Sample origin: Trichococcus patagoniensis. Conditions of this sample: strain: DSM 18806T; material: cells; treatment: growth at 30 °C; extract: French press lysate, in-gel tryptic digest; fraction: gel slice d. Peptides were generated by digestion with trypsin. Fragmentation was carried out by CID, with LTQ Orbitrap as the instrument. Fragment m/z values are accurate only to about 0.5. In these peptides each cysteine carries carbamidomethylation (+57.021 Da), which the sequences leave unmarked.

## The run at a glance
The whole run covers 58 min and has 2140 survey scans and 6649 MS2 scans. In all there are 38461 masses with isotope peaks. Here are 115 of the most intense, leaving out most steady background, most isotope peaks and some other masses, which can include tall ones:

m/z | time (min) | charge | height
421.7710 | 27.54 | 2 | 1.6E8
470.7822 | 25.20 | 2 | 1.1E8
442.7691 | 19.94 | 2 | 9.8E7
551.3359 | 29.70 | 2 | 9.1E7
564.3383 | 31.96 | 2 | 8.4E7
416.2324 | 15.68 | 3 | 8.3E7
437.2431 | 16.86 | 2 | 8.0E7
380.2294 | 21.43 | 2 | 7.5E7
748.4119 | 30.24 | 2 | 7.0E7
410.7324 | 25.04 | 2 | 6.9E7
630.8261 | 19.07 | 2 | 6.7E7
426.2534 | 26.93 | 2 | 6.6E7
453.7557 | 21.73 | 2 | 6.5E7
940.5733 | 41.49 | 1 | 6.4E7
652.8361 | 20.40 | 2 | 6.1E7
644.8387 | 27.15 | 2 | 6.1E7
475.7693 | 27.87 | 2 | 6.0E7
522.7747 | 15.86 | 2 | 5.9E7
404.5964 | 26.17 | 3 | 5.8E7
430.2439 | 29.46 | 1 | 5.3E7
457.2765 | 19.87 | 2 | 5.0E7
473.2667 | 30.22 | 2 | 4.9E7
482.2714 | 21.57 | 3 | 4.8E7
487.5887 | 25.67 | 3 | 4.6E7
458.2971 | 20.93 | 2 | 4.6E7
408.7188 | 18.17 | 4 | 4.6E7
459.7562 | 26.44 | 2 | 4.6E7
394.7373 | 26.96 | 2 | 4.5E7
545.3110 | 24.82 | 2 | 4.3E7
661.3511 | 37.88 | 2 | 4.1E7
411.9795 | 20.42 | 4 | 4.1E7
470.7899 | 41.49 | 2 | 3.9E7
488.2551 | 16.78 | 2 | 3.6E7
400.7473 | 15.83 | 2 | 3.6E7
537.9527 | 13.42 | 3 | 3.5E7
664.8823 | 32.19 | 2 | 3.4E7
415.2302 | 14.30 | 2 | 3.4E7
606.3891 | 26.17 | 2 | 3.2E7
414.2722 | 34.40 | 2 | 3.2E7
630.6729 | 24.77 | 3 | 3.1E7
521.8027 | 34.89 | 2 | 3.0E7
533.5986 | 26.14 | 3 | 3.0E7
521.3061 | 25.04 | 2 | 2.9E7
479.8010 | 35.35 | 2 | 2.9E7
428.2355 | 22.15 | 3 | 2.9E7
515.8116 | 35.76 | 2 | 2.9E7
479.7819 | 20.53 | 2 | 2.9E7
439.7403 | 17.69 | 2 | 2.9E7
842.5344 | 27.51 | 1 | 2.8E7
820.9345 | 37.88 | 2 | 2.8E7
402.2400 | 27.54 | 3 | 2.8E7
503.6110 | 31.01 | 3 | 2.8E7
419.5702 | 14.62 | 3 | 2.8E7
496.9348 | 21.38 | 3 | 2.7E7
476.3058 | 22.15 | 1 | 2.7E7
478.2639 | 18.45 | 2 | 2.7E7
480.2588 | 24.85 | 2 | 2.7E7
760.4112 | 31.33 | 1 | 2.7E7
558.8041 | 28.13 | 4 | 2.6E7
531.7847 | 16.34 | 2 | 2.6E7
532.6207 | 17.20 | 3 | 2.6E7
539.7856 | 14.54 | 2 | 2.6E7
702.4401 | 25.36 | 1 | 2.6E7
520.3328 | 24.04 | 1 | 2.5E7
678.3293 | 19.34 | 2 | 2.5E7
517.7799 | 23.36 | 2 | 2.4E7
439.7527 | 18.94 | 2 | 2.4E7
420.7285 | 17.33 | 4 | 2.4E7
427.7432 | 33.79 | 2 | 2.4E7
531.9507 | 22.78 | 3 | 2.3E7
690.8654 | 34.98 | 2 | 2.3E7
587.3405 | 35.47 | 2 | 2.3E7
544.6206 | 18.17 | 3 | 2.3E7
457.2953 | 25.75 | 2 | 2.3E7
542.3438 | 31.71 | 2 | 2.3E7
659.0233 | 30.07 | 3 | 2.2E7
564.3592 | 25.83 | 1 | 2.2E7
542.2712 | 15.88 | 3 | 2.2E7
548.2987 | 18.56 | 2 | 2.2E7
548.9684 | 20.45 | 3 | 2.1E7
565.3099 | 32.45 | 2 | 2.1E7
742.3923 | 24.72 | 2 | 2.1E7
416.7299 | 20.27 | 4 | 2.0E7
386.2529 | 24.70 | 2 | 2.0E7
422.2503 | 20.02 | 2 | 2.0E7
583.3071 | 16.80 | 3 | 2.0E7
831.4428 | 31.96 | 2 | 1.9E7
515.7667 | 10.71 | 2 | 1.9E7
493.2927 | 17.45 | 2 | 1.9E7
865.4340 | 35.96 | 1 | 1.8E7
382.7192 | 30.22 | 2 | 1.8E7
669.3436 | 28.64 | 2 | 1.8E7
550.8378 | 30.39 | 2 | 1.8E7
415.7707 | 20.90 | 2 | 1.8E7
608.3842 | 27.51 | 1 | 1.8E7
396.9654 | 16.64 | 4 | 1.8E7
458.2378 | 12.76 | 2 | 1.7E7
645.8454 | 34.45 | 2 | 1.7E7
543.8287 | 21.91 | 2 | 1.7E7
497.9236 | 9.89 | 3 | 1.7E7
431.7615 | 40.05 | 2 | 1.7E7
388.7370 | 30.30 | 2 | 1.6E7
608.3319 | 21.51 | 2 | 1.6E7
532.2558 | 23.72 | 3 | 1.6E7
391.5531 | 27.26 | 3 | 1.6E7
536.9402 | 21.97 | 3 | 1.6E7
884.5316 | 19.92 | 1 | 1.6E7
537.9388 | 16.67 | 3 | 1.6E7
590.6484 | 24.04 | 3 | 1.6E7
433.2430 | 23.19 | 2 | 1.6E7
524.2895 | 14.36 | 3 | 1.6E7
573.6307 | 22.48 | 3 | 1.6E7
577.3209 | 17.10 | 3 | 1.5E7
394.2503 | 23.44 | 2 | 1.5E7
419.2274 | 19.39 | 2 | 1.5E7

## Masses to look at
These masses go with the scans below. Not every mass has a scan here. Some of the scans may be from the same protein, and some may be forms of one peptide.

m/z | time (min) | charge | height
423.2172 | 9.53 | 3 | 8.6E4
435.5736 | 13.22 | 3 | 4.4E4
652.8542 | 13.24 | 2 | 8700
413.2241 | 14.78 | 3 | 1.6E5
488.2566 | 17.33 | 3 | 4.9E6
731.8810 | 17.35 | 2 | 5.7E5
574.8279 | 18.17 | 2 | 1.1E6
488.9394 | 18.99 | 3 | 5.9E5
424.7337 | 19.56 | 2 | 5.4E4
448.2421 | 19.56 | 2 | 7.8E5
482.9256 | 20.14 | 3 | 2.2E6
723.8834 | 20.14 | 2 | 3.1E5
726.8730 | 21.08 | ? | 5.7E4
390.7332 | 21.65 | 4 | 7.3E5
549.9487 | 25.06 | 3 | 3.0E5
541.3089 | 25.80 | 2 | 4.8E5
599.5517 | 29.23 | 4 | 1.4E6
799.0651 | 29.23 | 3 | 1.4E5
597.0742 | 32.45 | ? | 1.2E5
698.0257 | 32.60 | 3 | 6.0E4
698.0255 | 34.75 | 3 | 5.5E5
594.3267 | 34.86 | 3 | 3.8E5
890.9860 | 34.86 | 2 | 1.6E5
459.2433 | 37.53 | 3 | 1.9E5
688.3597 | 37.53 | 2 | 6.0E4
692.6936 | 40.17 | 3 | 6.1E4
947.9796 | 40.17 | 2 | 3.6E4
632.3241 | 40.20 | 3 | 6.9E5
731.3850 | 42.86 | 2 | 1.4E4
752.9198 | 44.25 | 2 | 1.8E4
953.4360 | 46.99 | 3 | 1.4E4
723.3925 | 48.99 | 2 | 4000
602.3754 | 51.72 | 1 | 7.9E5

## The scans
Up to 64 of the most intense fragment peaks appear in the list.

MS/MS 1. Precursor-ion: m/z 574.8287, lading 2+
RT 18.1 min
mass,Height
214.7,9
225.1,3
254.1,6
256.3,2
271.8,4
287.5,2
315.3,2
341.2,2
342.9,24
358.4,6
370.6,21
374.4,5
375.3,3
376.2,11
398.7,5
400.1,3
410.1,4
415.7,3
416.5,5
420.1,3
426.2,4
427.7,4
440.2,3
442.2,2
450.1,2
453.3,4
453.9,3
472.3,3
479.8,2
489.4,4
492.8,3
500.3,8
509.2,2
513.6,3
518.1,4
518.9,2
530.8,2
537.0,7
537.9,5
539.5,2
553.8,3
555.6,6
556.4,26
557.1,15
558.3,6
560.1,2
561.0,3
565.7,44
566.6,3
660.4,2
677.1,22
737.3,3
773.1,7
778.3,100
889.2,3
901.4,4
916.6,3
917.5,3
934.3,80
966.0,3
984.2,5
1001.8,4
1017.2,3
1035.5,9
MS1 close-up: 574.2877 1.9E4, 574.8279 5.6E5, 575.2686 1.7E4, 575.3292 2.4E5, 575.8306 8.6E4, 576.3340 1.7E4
Peaks accounted for: 376.2 is y3 +QTK, 677.1 is y6 +TSI, 778.3 is y7 +T, 934.3 is y9 +GV, 1035.5 is y10 +T, 214.7 is b2 +IT, 773.1 is b8, 901.4 is b9 +Q, 984.2 is b10-H2O, 342.9 is a4, 565.7 is precursor-H2O^2
Proposed sequence: ITGVTTSIQTK
Estimated confidence: 99%
Source protein: Ribose-5-phosphate isomerase A (rpiA, A0A2T5IMT2)

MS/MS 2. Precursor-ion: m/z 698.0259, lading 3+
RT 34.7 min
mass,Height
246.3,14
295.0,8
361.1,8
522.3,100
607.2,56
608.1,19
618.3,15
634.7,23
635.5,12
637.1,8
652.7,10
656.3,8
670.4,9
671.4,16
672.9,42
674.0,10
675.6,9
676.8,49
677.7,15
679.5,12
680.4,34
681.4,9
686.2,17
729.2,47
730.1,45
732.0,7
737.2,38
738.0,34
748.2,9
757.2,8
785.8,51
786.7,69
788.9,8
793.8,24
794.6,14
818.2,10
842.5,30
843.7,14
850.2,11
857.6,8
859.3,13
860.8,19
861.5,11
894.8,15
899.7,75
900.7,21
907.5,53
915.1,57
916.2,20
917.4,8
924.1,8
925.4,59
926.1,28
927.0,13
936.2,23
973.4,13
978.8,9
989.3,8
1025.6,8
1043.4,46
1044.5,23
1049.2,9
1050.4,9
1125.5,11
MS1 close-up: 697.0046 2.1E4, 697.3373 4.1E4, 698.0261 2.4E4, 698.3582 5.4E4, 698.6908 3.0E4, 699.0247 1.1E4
Peaks accounted for: 818.2 is y8, 1043.4 is y11 +PGA, 522.3 is y11^2, 607.2 is y13^2 +GL, 672.9 is y14^2 +M, 729.2 is y15^2 +I, 785.8 is y16^2 +I, 842.5 is y17^2 +L, 899.7 is y18^2 +N, 295.0 is b2 +M[+15.9949]M[+15.9949], 748.2 is b6, 936.2 is b8 +MG, 1049.2 is b9 +L, 973.4 is b19^2 or y19^2, 1044.5 is y11 isotope
Proposed sequence: M[+15.9949]M[+15.9949]NLIIMGLPGAGKGTQAEK
Estimated confidence: 90%
Close rivals: MM[+15.9949]NLIIM[+15.9949]GLPGAGKGTQAEK 5%
Source protein: Adenylate kinase (adk, A0A2T5IP74)

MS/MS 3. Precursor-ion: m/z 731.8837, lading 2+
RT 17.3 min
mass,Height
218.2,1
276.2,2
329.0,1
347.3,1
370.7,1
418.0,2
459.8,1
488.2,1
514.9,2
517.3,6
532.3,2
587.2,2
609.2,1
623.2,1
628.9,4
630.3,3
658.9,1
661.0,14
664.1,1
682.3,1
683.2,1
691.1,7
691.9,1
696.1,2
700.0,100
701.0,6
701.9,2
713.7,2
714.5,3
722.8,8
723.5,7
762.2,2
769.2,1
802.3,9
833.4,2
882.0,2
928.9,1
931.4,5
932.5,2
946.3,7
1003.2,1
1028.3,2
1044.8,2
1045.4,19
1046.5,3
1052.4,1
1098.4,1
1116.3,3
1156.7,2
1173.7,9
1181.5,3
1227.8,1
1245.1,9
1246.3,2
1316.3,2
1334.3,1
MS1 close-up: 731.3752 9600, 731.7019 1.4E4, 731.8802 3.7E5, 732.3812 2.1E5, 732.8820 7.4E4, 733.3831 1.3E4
Peaks accounted for: 517.3 is y5, 630.3 is y6 +L, 802.3 is y8 +TA, 931.4 is y9 +E, 1045.4 is y10 +N, 1173.7 is y11 +K, 418.0 is b4, 946.3 is b9, 1116.3 is b11 +GL, 661.0 is b6 or y12^2, 722.8 is precursor-H2O^2, 932.5 is y9 isotope, 1046.5 is y10 isotope
Proposed sequence: AAM[+15.9949]KNETALGLEAK
Estimated confidence: 99%
Source protein: Adenylate kinase (adk, A0A2T5IP74)

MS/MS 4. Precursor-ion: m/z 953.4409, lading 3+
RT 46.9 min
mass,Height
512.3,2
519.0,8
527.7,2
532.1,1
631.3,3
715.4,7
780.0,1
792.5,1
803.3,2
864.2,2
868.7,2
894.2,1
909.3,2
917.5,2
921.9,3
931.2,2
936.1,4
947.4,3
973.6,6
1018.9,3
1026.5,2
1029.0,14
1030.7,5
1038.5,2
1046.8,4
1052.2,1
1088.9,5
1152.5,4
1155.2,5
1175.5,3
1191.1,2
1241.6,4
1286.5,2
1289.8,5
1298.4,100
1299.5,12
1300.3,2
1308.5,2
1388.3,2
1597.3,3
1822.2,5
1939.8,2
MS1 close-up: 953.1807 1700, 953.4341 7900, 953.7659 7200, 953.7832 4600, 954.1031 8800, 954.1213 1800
Peaks accounted for: -
Proposed sequence: none found

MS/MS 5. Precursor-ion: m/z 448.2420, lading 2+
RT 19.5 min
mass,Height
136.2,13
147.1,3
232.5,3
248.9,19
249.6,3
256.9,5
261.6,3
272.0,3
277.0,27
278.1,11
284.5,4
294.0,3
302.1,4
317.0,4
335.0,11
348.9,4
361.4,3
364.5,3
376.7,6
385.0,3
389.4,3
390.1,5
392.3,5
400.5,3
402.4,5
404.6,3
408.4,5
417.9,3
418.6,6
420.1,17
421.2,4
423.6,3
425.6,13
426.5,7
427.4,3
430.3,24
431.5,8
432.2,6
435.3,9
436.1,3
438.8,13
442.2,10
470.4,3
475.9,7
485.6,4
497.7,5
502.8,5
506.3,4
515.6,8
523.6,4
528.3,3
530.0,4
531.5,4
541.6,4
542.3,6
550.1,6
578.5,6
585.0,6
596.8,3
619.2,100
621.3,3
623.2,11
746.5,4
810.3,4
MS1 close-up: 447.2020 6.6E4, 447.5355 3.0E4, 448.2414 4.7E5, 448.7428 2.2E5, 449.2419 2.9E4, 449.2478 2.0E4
Peaks accounted for: 147.1 is y1 +K, 506.3 is y4 +EET, 619.2 is y5 +I, 277.0 is b2 +YL
Proposed sequence: YLIEETK
Estimated confidence: 60%
Source protein: SsrA-binding protein (smpB, A0A2T5INA9), if the peptide is right

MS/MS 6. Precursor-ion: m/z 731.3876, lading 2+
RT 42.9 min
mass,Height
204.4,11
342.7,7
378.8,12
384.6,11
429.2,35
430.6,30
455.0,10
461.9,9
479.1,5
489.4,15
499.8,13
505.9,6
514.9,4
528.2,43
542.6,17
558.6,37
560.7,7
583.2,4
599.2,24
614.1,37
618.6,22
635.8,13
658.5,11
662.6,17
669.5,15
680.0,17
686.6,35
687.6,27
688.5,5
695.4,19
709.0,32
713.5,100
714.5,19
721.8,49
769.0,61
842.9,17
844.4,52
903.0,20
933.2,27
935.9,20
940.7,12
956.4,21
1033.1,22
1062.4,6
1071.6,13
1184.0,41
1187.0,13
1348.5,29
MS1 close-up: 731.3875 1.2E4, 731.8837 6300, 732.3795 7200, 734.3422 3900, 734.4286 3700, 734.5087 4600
Peaks accounted for: 429.2 is y5, 599.2 is y7 +GL, 956.4 is y10 +IIM, 479.1 is y10^2, 505.9 is b4
Proposed sequence: M[+15.9949]MNLIIMGLPGAGK
Estimated confidence: 50%
Close rivals: MM[+15.9949]NLIIMGLPGAGK 35%
Source protein: Adenylate kinase (adk, A0A2T5IP74)

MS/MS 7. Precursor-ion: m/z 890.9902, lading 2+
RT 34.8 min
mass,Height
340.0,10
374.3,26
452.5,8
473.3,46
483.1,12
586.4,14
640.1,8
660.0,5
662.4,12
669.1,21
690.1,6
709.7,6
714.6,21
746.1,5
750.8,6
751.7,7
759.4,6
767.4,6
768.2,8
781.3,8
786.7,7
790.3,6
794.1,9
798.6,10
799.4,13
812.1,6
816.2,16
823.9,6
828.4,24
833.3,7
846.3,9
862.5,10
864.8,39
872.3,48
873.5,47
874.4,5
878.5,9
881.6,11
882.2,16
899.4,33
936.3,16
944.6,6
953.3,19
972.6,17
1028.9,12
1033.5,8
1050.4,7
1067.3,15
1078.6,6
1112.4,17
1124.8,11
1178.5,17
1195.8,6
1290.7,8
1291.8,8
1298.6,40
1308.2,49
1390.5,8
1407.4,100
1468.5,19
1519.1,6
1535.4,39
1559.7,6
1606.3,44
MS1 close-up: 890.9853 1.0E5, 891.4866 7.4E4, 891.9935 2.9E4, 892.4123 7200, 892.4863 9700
Peaks accounted for: 374.3 is y3 +QAR, 473.3 is y4 +V, 586.4 is y5 +I, 828.4 is y7 +NQ, 899.4 is y8 +A, 1112.4 is y10 +NV, 1298.6 is y12 +GE, 1468.5 is y14 +GL, 483.1 is b5, 669.1 is b7 +GE, 953.3 is b10 +NVA, 1067.3 is b11 +N, 1407.4 is b14 +QIV, 1535.4 is b15 +Q, 846.3 is y16-H2O^2, 936.3 is b10-NH3, 1050.4 is b11-NH3, 1178.5 is b12-NH3, 1390.5 is b14-NH3, 881.6 is precursor-H2O^2
Proposed sequence: AIQGLGENVANQIVQAR
Estimated confidence: 99%
Source protein: DNA polymerase III PolC-type (polC, A0A2T5IK89)

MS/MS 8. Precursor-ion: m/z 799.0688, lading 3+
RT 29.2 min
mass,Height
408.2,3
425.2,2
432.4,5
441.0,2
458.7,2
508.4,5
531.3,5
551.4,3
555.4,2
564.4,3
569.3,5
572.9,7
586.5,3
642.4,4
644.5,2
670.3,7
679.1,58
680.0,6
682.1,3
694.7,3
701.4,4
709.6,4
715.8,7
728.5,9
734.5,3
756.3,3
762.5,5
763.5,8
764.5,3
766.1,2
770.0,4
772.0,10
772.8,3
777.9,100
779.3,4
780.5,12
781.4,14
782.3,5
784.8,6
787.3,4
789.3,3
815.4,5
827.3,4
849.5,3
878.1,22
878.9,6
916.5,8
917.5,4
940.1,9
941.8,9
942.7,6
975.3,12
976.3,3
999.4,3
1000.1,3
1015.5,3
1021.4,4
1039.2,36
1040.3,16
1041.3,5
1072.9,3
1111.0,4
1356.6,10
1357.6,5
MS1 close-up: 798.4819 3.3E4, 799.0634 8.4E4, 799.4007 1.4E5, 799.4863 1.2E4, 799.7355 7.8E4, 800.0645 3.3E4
Peaks accounted for: 531.3 is y4, 701.4 is y6 +GI, 815.4 is y7 +N, 916.5 is y8 +T, 1015.5 is y9 +V, 572.9 is y10^2 +E, 1356.6 is y12 +PD, 679.1 is y12^2, 728.5 is y13^2 +V, 784.8 is y14^2 +L, 849.5 is y15^2 +E, 878.1 is y16^2 +G, 941.8 is y17^2 +K, 999.4 is y18^2 +D, 1072.9 is y19^2 +M[+15.9949], 827.3 is b7, 940.1 is b8 +L, 1039.2 is b9 +V, 1111.0 is b20^2, 1021.4 is b9-H2O, 917.5 is y8 isotope, 1040.3 is b9 isotope, 1357.6 is y12 isotope
Proposed sequence: SYM[+15.9949]DKGELVPDEVTNGIVKER
Estimated confidence: 99%
Source protein: Adenylate kinase (adk, A0A2T5IP74)

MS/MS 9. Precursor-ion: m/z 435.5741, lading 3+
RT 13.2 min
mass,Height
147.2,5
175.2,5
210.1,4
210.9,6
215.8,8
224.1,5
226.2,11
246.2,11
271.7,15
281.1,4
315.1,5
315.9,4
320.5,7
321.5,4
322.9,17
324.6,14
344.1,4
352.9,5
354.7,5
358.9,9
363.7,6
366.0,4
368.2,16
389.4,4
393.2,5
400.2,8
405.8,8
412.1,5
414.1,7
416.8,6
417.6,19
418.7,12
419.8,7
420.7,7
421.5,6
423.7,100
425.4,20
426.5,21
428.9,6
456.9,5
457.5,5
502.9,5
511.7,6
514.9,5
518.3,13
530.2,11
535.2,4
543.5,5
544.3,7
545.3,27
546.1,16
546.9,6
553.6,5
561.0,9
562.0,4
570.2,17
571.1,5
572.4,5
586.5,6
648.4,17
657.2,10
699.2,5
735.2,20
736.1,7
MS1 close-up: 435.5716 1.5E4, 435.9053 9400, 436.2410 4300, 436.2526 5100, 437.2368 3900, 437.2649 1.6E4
Peaks accounted for: 246.2 is y2 +VK, 561.0 is y5 +EGE, 648.4 is y6 +S, 324.6 is y6^2, 735.2 is y7 +S, 368.2 is y7^2, 545.3 is y10^2 +KII, 215.8 is b2 +SQ, 344.1 is b3 +K, 570.2 is b5 +II, 657.2 is b6 +S, 530.2 is b10^2, 562.0 is y5 isotope, 571.1 is b5 isotope, 736.1 is y7 isotope
Proposed sequence: SQKIISSEGEVK
Estimated confidence: 99%
Source protein: Uncharacterized protein (C8U37_10251, A0A2T5IQ53)

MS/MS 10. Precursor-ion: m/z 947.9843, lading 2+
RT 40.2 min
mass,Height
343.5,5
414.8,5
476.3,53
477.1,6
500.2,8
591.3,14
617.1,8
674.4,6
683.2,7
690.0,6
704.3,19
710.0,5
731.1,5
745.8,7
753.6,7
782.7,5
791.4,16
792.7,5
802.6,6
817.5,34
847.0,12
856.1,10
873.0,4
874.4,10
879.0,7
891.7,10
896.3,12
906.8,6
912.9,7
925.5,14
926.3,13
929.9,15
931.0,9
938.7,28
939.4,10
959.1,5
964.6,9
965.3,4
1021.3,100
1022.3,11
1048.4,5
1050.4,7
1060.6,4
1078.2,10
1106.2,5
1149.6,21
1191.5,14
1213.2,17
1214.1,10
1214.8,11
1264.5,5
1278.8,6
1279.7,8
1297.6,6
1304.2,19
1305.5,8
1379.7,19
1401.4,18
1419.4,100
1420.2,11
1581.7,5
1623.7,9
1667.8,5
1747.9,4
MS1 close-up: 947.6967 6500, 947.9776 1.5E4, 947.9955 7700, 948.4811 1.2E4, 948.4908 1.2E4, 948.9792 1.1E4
Peaks accounted for: 476.3 is y4, 591.3 is y5 +D, 704.3 is y6 +L, 817.5 is y7 +L, 964.6 is y8 +F, 1021.3 is y9 +G, 1149.6 is y10 +K, 1278.8 is y11 +E, 1379.7 is y12 +T, 1581.7 is y14 +SD, 791.4 is y14^2, 856.1 is y15^2 +E, 891.7 is y16^2 +A, 617.1 is b6, 874.4 is b8 +EK, 1191.5 is b11 +GFL, 1419.4 is b13 +LD, 1623.7 is b15 +GF, 847.0 is y15-H2O^2, 1060.6 is b10-H2O, 1050.4 is a10, 938.7 is precursor-H2O^2, 477.1 is y4 isotope, 1022.3 is y9 isotope, 1420.2 is b13 isotope
Proposed sequence: LAESDTEKGFLLDGFPR
Estimated confidence: 99%
Source protein: Adenylate kinase (adk, A0A2T5IP74)

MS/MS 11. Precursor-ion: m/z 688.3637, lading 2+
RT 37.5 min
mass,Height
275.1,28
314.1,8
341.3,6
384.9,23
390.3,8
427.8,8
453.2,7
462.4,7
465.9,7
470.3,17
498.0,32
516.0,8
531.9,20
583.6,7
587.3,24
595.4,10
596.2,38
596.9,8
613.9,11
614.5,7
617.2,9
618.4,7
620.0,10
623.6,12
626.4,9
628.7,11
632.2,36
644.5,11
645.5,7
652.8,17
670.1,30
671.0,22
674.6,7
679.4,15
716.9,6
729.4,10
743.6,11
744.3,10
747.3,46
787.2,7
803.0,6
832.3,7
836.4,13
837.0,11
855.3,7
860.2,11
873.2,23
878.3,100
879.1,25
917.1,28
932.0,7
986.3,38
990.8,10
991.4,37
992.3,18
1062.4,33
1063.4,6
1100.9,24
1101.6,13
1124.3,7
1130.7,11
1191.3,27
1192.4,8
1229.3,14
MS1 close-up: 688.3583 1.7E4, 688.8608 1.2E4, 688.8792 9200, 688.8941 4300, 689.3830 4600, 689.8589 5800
Peaks accounted for: 275.1 is y2 +KK, 390.3 is y3 +D, 632.2 is y5 +EL, 747.3 is y6 +D, 878.3 is y7 +M, 991.4 is y8 +I, 1062.4 is y9 +A, 531.9 is y9^2, 1191.3 is y10 +E, 596.2 is y10^2, 652.8 is y11^2 +L, 314.1 is b3 +ALE, 384.9 is b4 +A, 498.0 is b5 +I, 744.3 is b7 +MD, 873.2 is b8 +E, 986.3 is b9 +L, 1229.3 is b11 +DK, 860.2 is y7-H2O, 855.3 is b8-H2O, 470.3 is a5, 679.4 is precursor-H2O^2, 992.3 is y8 isotope, 1063.4 is y9 isotope, 1192.4 is y10 isotope
Proposed sequence: ALEAIMDELDKK
Estimated confidence: 99%
Source protein: Adenylate kinase (adk, A0A2T5IP74)

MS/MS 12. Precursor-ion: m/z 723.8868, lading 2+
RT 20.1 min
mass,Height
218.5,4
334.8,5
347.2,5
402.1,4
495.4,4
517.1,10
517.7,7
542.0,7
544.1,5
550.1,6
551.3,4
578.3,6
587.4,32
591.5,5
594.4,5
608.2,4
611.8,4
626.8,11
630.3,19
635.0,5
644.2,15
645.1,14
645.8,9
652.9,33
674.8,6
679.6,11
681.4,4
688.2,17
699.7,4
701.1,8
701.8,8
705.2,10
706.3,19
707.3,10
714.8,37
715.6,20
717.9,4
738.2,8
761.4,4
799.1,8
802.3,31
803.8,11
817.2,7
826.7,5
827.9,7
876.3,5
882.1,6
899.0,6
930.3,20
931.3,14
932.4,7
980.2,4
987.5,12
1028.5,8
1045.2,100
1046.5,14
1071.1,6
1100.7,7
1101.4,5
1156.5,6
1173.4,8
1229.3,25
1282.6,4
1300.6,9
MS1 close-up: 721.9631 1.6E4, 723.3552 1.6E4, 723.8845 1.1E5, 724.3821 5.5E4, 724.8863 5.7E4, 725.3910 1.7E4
Relative to scan 3, the neutral mass is about 15.99 Da lighter. Shared peaks include that scan's y5, y6, y8, y10 and y11. Shifted by that mass: scan 3's b4 to 402.1, b9 to 930.3.
Peaks accounted for: 347.2 is y3 +EAK, 517.1 is y5 +GL, 630.3 is y6 +L, 802.3 is y8 +TA, 1045.2 is y10 +NE, 1173.4 is y11 +K, 587.4 is y11^2, 652.9 is y12^2 +M, 688.2 is y13^2 +A, 402.1 is b4, 817.2 is b8, 930.3 is b9 +L, 987.5 is b10 +G, 1229.3 is b12 +LE, 1300.6 is b13 +A, 1028.5 is y10-NH3, 1156.5 is y11-NH3, 799.1 is b8-H2O, 1282.6 is b13-H2O, 714.8 is precursor-H2O^2
Proposed sequence: AAMKNETALGLEAK
Estimated confidence: 99%
Source protein: Adenylate kinase (adk, A0A2T5IP74)

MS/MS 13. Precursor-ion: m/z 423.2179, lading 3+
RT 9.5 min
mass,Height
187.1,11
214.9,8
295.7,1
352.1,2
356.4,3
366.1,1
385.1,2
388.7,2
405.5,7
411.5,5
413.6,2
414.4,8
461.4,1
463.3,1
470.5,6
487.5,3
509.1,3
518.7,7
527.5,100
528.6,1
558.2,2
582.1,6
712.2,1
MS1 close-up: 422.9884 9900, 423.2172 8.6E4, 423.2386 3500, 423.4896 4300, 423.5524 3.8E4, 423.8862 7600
Peaks accounted for: 356.4 is y6^2, 470.5 is y8^2 +EV, 527.5 is y9^2 +N, 352.1 is y9^3, 414.4 is y3-H2O, 187.1 is a2
Proposed sequence: DVNEVAHAERK
Estimated confidence: 90%
Source protein: DNA polymerase III PolC-type (polC, A0A2T5IK89)

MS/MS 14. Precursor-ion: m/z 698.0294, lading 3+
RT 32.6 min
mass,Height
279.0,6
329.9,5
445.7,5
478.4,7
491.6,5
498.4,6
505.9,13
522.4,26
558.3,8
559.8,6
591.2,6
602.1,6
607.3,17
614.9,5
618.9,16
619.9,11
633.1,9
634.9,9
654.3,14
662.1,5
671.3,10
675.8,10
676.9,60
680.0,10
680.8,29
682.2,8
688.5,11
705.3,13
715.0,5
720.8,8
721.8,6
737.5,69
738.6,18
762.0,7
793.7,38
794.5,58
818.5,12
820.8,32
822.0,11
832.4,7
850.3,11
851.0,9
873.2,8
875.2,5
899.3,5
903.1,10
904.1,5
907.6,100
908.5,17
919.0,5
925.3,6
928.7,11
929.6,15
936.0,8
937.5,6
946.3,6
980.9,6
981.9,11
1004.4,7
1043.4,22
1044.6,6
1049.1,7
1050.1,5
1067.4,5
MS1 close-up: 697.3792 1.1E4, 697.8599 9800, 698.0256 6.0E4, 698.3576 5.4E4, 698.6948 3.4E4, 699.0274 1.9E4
Same precursor as scan 2, but 2 min earlier. A modification may sit on another residue here, which would move the fragments between the two sites. Recurring here: that scan's y8, y11, y11^2 and y13^2.
Peaks accounted for: 633.1 is y6, 818.5 is y8 +GK, 946.3 is y10 +GA, 1043.4 is y11 +P, 522.4 is y11^2, 607.3 is y13^2 +GL, 680.8 is y14^2 +M[+15.9949], 737.5 is y15^2 +I, 793.7 is y16^2 +I, 850.3 is y17^2 +L, 907.6 is y18^2 +N, 980.9 is y19^2 +M[+15.9949], 654.3 is y19^3, 279.0 is b2 +MM[+15.9949], 505.9 is b4 +NL, 618.9 is b5 +I, 873.2 is b17^2, 1044.6 is y11 isotope
Proposed sequence: MM[+15.9949]NLIIM[+15.9949]GLPGAGKGTQAEK
Estimated confidence: 75%
Close rivals: M[+15.9949]MNLIIM[+15.9949]GLPGAGKGTQAEK 25%
Source protein: Adenylate kinase (adk, A0A2T5IP74)

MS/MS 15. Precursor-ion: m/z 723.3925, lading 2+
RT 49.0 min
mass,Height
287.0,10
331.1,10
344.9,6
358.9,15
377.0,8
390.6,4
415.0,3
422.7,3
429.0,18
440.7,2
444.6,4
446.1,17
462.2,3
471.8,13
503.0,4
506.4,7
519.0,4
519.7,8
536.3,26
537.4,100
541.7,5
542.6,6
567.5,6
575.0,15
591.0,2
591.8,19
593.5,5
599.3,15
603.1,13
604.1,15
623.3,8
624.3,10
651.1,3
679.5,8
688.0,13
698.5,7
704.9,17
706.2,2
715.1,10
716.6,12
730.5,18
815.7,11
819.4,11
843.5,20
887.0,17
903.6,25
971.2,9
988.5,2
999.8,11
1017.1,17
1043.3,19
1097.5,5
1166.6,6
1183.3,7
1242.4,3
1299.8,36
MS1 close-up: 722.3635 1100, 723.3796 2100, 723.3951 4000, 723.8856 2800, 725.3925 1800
Peaks accounted for: 429.0 is y5, 599.3 is y7 +GL, 730.5 is y8 +M, 843.5 is y9 +I, 377.0 is b3 +MMN, 603.1 is b5 +LI, 716.6 is b6 +I, 1299.8 is b13, 1166.6 is y12-NH3, 698.5 is b6-H2O, 1097.5 is b10-NH3, 462.2 is a4, 819.4 is a7
Proposed sequence: MMNLIIMGLPGAGK
Estimated confidence: 99%
Source protein: Adenylate kinase (adk, A0A2T5IP74)

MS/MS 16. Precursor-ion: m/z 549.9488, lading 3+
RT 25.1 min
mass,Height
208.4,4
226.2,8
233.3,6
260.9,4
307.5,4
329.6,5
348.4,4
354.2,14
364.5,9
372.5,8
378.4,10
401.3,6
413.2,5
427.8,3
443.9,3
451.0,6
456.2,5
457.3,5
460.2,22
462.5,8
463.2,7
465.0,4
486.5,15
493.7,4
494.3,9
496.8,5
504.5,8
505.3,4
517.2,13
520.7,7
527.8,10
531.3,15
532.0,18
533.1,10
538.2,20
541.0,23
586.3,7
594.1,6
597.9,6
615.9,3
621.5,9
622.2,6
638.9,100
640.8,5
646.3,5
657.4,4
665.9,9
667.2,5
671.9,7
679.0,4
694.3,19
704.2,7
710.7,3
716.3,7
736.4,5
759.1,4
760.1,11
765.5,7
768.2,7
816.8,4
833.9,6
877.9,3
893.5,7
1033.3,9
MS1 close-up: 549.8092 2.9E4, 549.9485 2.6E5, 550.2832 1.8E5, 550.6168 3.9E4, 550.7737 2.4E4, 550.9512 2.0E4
Peaks accounted for: 704.2 is y6, 517.2 is y9^2 +LSK, 638.9 is y11^2 +PF, 760.1 is y13^2 +NQ, 354.2 is b3-H2O, 460.2 is y4 or y8^2
Proposed sequence: ENQPFLSKEDLATR
Estimated confidence: 55%
Source protein: DNA polymerase III PolC-type (polC, A0A2T5IK89), if the peptide is right

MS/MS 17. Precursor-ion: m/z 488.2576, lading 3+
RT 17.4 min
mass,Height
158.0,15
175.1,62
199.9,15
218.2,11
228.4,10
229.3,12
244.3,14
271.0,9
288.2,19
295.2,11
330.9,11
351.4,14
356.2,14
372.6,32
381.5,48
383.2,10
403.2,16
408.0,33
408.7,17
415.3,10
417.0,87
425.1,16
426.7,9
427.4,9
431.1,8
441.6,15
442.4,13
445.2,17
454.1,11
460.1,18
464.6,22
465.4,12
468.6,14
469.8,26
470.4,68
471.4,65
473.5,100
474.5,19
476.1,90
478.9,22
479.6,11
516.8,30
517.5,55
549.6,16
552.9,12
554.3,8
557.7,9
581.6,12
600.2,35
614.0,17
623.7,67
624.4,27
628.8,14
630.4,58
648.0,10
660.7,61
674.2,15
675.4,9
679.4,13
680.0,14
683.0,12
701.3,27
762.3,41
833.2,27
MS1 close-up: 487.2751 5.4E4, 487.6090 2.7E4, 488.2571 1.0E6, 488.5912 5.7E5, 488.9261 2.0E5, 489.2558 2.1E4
Compared with scan 12, this peptide measures about 15.99 Da heavier. Shared peaks include scan 12's y6. Shifted by that mass, divided by the ion's charge: that scan's b8 to 833.2, y12^2 to 660.7.
Peaks accounted for: 218.2 is y2 +AK, 460.1 is y4 +LE, 630.4 is y6 +LG, 701.3 is y7 +A, 351.4 is y7^2, 660.7 is y12^2, 762.3 is b7, 381.5 is b7^2, 833.2 is b8 +A, 417.0 is b8^2, 473.5 is b9^2 +L, 623.7 is b12^2 +GLE
Proposed sequence: AAM[+15.9949]KNETALGLEAK
Estimated confidence: 99%
Source protein: Adenylate kinase (adk, A0A2T5IP74)

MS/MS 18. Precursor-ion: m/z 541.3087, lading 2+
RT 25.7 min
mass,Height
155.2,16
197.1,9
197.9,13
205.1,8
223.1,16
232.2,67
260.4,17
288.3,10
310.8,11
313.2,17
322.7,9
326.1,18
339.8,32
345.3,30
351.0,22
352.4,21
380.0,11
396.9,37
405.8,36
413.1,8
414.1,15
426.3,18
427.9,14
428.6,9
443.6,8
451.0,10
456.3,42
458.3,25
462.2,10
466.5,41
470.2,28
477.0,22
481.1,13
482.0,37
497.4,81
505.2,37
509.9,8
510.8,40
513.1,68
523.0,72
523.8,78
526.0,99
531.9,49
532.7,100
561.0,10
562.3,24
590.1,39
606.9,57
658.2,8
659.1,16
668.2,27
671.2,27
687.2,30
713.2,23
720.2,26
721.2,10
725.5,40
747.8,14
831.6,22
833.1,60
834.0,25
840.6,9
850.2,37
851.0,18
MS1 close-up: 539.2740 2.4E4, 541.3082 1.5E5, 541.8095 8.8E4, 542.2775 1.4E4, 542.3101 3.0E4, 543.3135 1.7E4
Peaks accounted for: 232.2 is y2 +GR, 345.3 is y3 +I, 458.3 is y4 +L, 668.2 is y6 +PL, 725.5 is y7 +G, 414.1 is b5, 850.2 is b9, 720.2 is b8-NH3, 531.9 is precursor-H2O^2, 721.2 is b8-NH3 isotope
Proposed sequence: AGNNGPLLIGR
Estimated confidence: 99%
Source protein: DNA polymerase III PolC-type (polC, A0A2T5IK89)

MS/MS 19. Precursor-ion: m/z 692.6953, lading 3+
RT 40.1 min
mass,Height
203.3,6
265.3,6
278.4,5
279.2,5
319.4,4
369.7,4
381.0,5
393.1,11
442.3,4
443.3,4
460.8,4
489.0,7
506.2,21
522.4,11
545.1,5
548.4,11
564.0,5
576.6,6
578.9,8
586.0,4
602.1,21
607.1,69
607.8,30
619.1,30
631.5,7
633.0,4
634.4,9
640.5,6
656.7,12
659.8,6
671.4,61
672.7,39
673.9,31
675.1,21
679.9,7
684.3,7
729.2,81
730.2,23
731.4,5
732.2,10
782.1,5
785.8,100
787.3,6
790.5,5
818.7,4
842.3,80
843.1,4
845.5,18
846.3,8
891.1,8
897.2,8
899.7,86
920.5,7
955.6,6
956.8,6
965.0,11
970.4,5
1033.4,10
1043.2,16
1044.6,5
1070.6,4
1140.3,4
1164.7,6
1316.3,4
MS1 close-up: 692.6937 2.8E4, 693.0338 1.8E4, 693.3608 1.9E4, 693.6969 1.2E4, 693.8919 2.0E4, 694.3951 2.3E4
Against scan 2, the neutral mass is about 15.99 Da lighter. Shared peaks include that scan's y11, y11^2, y13^2, y15^2, y16^2, y17^2 and y18^2. Shifted by that mass: that scan's b6 to 732.2, b9 to 1033.4.
Peaks accounted for: 1043.2 is y11, 522.4 is y11^2, 578.9 is y12^2 +L, 607.1 is y13^2 +G, 729.2 is y15^2 +IM, 785.8 is y16^2 +I, 842.3 is y17^2 +L, 899.7 is y18^2 +N, 965.0 is y19^2 +M, 393.1 is b3 +M[+15.9949]MN, 506.2 is b4 +L, 619.1 is b5 +I, 732.2 is b6 +I, 1033.4 is b9 +MGL, 602.1 is b5-NH3
Proposed sequence: M[+15.9949]MNLIIMGLPGAGKGTQAEK
Estimated confidence: 70%
Close rivals: MM[+15.9949]NLIIMGLPGAGKGTQAEK 30%
Source protein: Adenylate kinase (adk, A0A2T5IP74)

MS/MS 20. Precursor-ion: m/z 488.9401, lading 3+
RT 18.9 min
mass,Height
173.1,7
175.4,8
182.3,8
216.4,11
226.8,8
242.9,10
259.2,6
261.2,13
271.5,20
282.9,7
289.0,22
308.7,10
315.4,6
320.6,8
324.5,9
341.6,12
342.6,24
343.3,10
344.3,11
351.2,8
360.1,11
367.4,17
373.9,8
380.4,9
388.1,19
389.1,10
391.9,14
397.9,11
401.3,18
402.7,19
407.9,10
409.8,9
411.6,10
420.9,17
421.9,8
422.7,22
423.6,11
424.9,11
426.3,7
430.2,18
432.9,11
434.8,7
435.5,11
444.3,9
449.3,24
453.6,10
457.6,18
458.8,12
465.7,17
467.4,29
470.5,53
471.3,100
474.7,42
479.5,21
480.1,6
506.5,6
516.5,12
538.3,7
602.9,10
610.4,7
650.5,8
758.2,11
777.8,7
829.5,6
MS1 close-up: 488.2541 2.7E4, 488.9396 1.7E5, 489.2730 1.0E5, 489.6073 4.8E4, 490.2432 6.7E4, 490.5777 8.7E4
Peaks accounted for: -
Proposed sequence: no reliable match

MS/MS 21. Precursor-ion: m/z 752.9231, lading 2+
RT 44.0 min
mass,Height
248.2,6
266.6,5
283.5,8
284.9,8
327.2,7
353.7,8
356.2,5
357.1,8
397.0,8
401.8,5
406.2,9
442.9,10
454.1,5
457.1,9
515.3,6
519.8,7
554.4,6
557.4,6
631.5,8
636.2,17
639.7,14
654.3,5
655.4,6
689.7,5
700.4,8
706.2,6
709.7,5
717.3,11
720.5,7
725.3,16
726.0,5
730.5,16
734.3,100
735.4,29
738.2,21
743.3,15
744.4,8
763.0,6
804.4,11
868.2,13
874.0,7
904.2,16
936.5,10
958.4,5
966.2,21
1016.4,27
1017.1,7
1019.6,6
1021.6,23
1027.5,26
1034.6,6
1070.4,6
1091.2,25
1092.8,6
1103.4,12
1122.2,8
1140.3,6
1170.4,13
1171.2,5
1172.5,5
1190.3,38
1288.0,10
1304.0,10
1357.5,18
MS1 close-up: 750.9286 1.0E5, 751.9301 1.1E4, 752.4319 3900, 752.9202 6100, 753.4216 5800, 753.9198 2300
Peaks accounted for: 1016.4 is y9, 1103.4 is y10 +S, 1190.3 is y11 +S, 1027.5 is b10, 1172.5 is y11-H2O
Proposed sequence: SNISSPLVQTLFAK
Estimated confidence: 99%
Source protein: DNA polymerase III PolC-type (polC, A0A2T5IK89)

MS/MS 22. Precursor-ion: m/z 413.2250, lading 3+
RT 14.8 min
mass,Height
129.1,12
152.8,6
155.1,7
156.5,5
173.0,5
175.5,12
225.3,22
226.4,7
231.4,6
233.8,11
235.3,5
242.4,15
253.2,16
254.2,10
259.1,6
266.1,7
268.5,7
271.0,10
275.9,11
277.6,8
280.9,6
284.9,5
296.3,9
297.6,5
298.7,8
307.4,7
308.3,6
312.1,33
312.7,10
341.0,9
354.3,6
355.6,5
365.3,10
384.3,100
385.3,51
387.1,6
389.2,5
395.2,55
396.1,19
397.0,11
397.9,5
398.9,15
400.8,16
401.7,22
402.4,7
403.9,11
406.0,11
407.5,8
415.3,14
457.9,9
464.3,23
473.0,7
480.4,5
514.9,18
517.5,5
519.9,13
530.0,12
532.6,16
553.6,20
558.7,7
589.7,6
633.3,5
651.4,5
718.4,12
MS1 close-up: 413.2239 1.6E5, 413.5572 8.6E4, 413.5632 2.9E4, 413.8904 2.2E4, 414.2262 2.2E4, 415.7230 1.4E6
Peaks accounted for: -
Proposed sequence: no peptide assigned

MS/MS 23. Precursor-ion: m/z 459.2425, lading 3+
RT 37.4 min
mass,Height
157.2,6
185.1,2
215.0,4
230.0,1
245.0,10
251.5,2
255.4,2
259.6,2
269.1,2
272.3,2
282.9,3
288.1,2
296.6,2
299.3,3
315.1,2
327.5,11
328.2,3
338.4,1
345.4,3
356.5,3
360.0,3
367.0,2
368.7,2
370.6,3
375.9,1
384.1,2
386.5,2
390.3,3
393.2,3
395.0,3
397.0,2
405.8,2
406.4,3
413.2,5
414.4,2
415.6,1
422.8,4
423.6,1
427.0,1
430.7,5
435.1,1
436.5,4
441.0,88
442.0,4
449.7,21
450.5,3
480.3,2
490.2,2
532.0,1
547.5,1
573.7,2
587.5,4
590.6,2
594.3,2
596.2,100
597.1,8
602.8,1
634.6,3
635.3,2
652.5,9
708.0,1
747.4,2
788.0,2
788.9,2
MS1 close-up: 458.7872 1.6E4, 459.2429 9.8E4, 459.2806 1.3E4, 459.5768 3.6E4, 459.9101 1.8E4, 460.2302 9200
The same neutral mass as scan 11, in a different charge state and at about the same time. Recurring here: scan 11's y3, y6 and y10^2.
Peaks accounted for: 390.3 is y3 +DKK, 747.4 is y6 +DEL, 596.2 is y10^2, 185.1 is b2 +AL
Proposed sequence: ALEAIMDELDKK
Estimated confidence: 90%
Source protein: Adenylate kinase (adk, A0A2T5IP74)

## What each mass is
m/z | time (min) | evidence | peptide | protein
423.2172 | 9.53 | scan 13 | DVNEVAHAERK | polC
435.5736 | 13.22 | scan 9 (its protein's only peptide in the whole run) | SQKIISSEGEVK | Uncharacterized protein (A0A2T5IQ53) (rests on one peptide)
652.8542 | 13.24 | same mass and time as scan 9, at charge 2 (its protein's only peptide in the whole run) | SQKIISSEGEVK | Uncharacterized protein (A0A2T5IQ53) (rests on one peptide)
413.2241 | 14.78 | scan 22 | unassigned | -
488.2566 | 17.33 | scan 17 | AAM[+15.9949]KNETALGLEAK | adk
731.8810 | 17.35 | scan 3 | AAM[+15.9949]KNETALGLEAK | adk
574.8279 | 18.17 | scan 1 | ITGVTTSIQTK | rpiA
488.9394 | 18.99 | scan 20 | unassigned | -
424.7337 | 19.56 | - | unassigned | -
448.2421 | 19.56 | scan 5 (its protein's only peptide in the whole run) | YLIEETK (uncertain) | smpB, if the peptide is right (rests on one peptide)
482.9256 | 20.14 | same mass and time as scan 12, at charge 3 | AAMKNETALGLEAK | adk
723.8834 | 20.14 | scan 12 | AAMKNETALGLEAK | adk
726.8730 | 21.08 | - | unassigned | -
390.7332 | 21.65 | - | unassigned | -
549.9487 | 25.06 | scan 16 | ENQPFLSKEDLATR (uncertain) | polC, if the peptide is right
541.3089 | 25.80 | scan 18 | AGNNGPLLIGR | polC
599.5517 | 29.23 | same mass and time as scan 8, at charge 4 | SYM[+15.9949]DKGELVPDEVTNGIVKER | adk
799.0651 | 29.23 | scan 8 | SYM[+15.9949]DKGELVPDEVTNGIVKER | adk
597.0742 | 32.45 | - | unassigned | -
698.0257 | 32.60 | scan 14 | MM[+15.9949]NLIIM[+15.9949]GLPGAGKGTQAEK (site uncertain) | adk
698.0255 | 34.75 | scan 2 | M[+15.9949]M[+15.9949]NLIIMGLPGAGKGTQAEK (site uncertain) | adk
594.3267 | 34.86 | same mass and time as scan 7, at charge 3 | AIQGLGENVANQIVQAR | polC
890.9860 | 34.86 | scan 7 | AIQGLGENVANQIVQAR | polC
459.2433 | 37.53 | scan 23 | ALEAIMDELDKK | adk
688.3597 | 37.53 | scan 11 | ALEAIMDELDKK | adk
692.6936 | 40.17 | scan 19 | M[+15.9949]MNLIIMGLPGAGKGTQAEK (site uncertain) | adk
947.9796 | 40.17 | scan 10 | LAESDTEKGFLLDGFPR | adk
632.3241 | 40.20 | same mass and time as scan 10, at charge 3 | LAESDTEKGFLLDGFPR | adk
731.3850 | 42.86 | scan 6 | M[+15.9949]MNLIIMGLPGAGK (site uncertain) | adk
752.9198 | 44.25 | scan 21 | SNISSPLVQTLFAK | polC
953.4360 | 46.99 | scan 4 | unassigned | -
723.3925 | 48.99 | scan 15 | MMNLIIMGLPGAGK | adk
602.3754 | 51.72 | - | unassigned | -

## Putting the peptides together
- Scans 2, 3, 6, 8, 10, 11, 12, 14, 15, 17, 19 and 23: 6 peptides of Adenylate kinase (adk, A0A2T5IP74). These scans cover residues 1-20, 38-89 and 96-107 of its 215 residues.
- Scans 7, 13, 18 and 21: 4 peptides of DNA polymerase III PolC-type (polC, A0A2T5IK89). These scans cover residues 104-117, 214-224, 322-332 and 1384-1400 of its 1445 residues. Scan 16 may belong here too.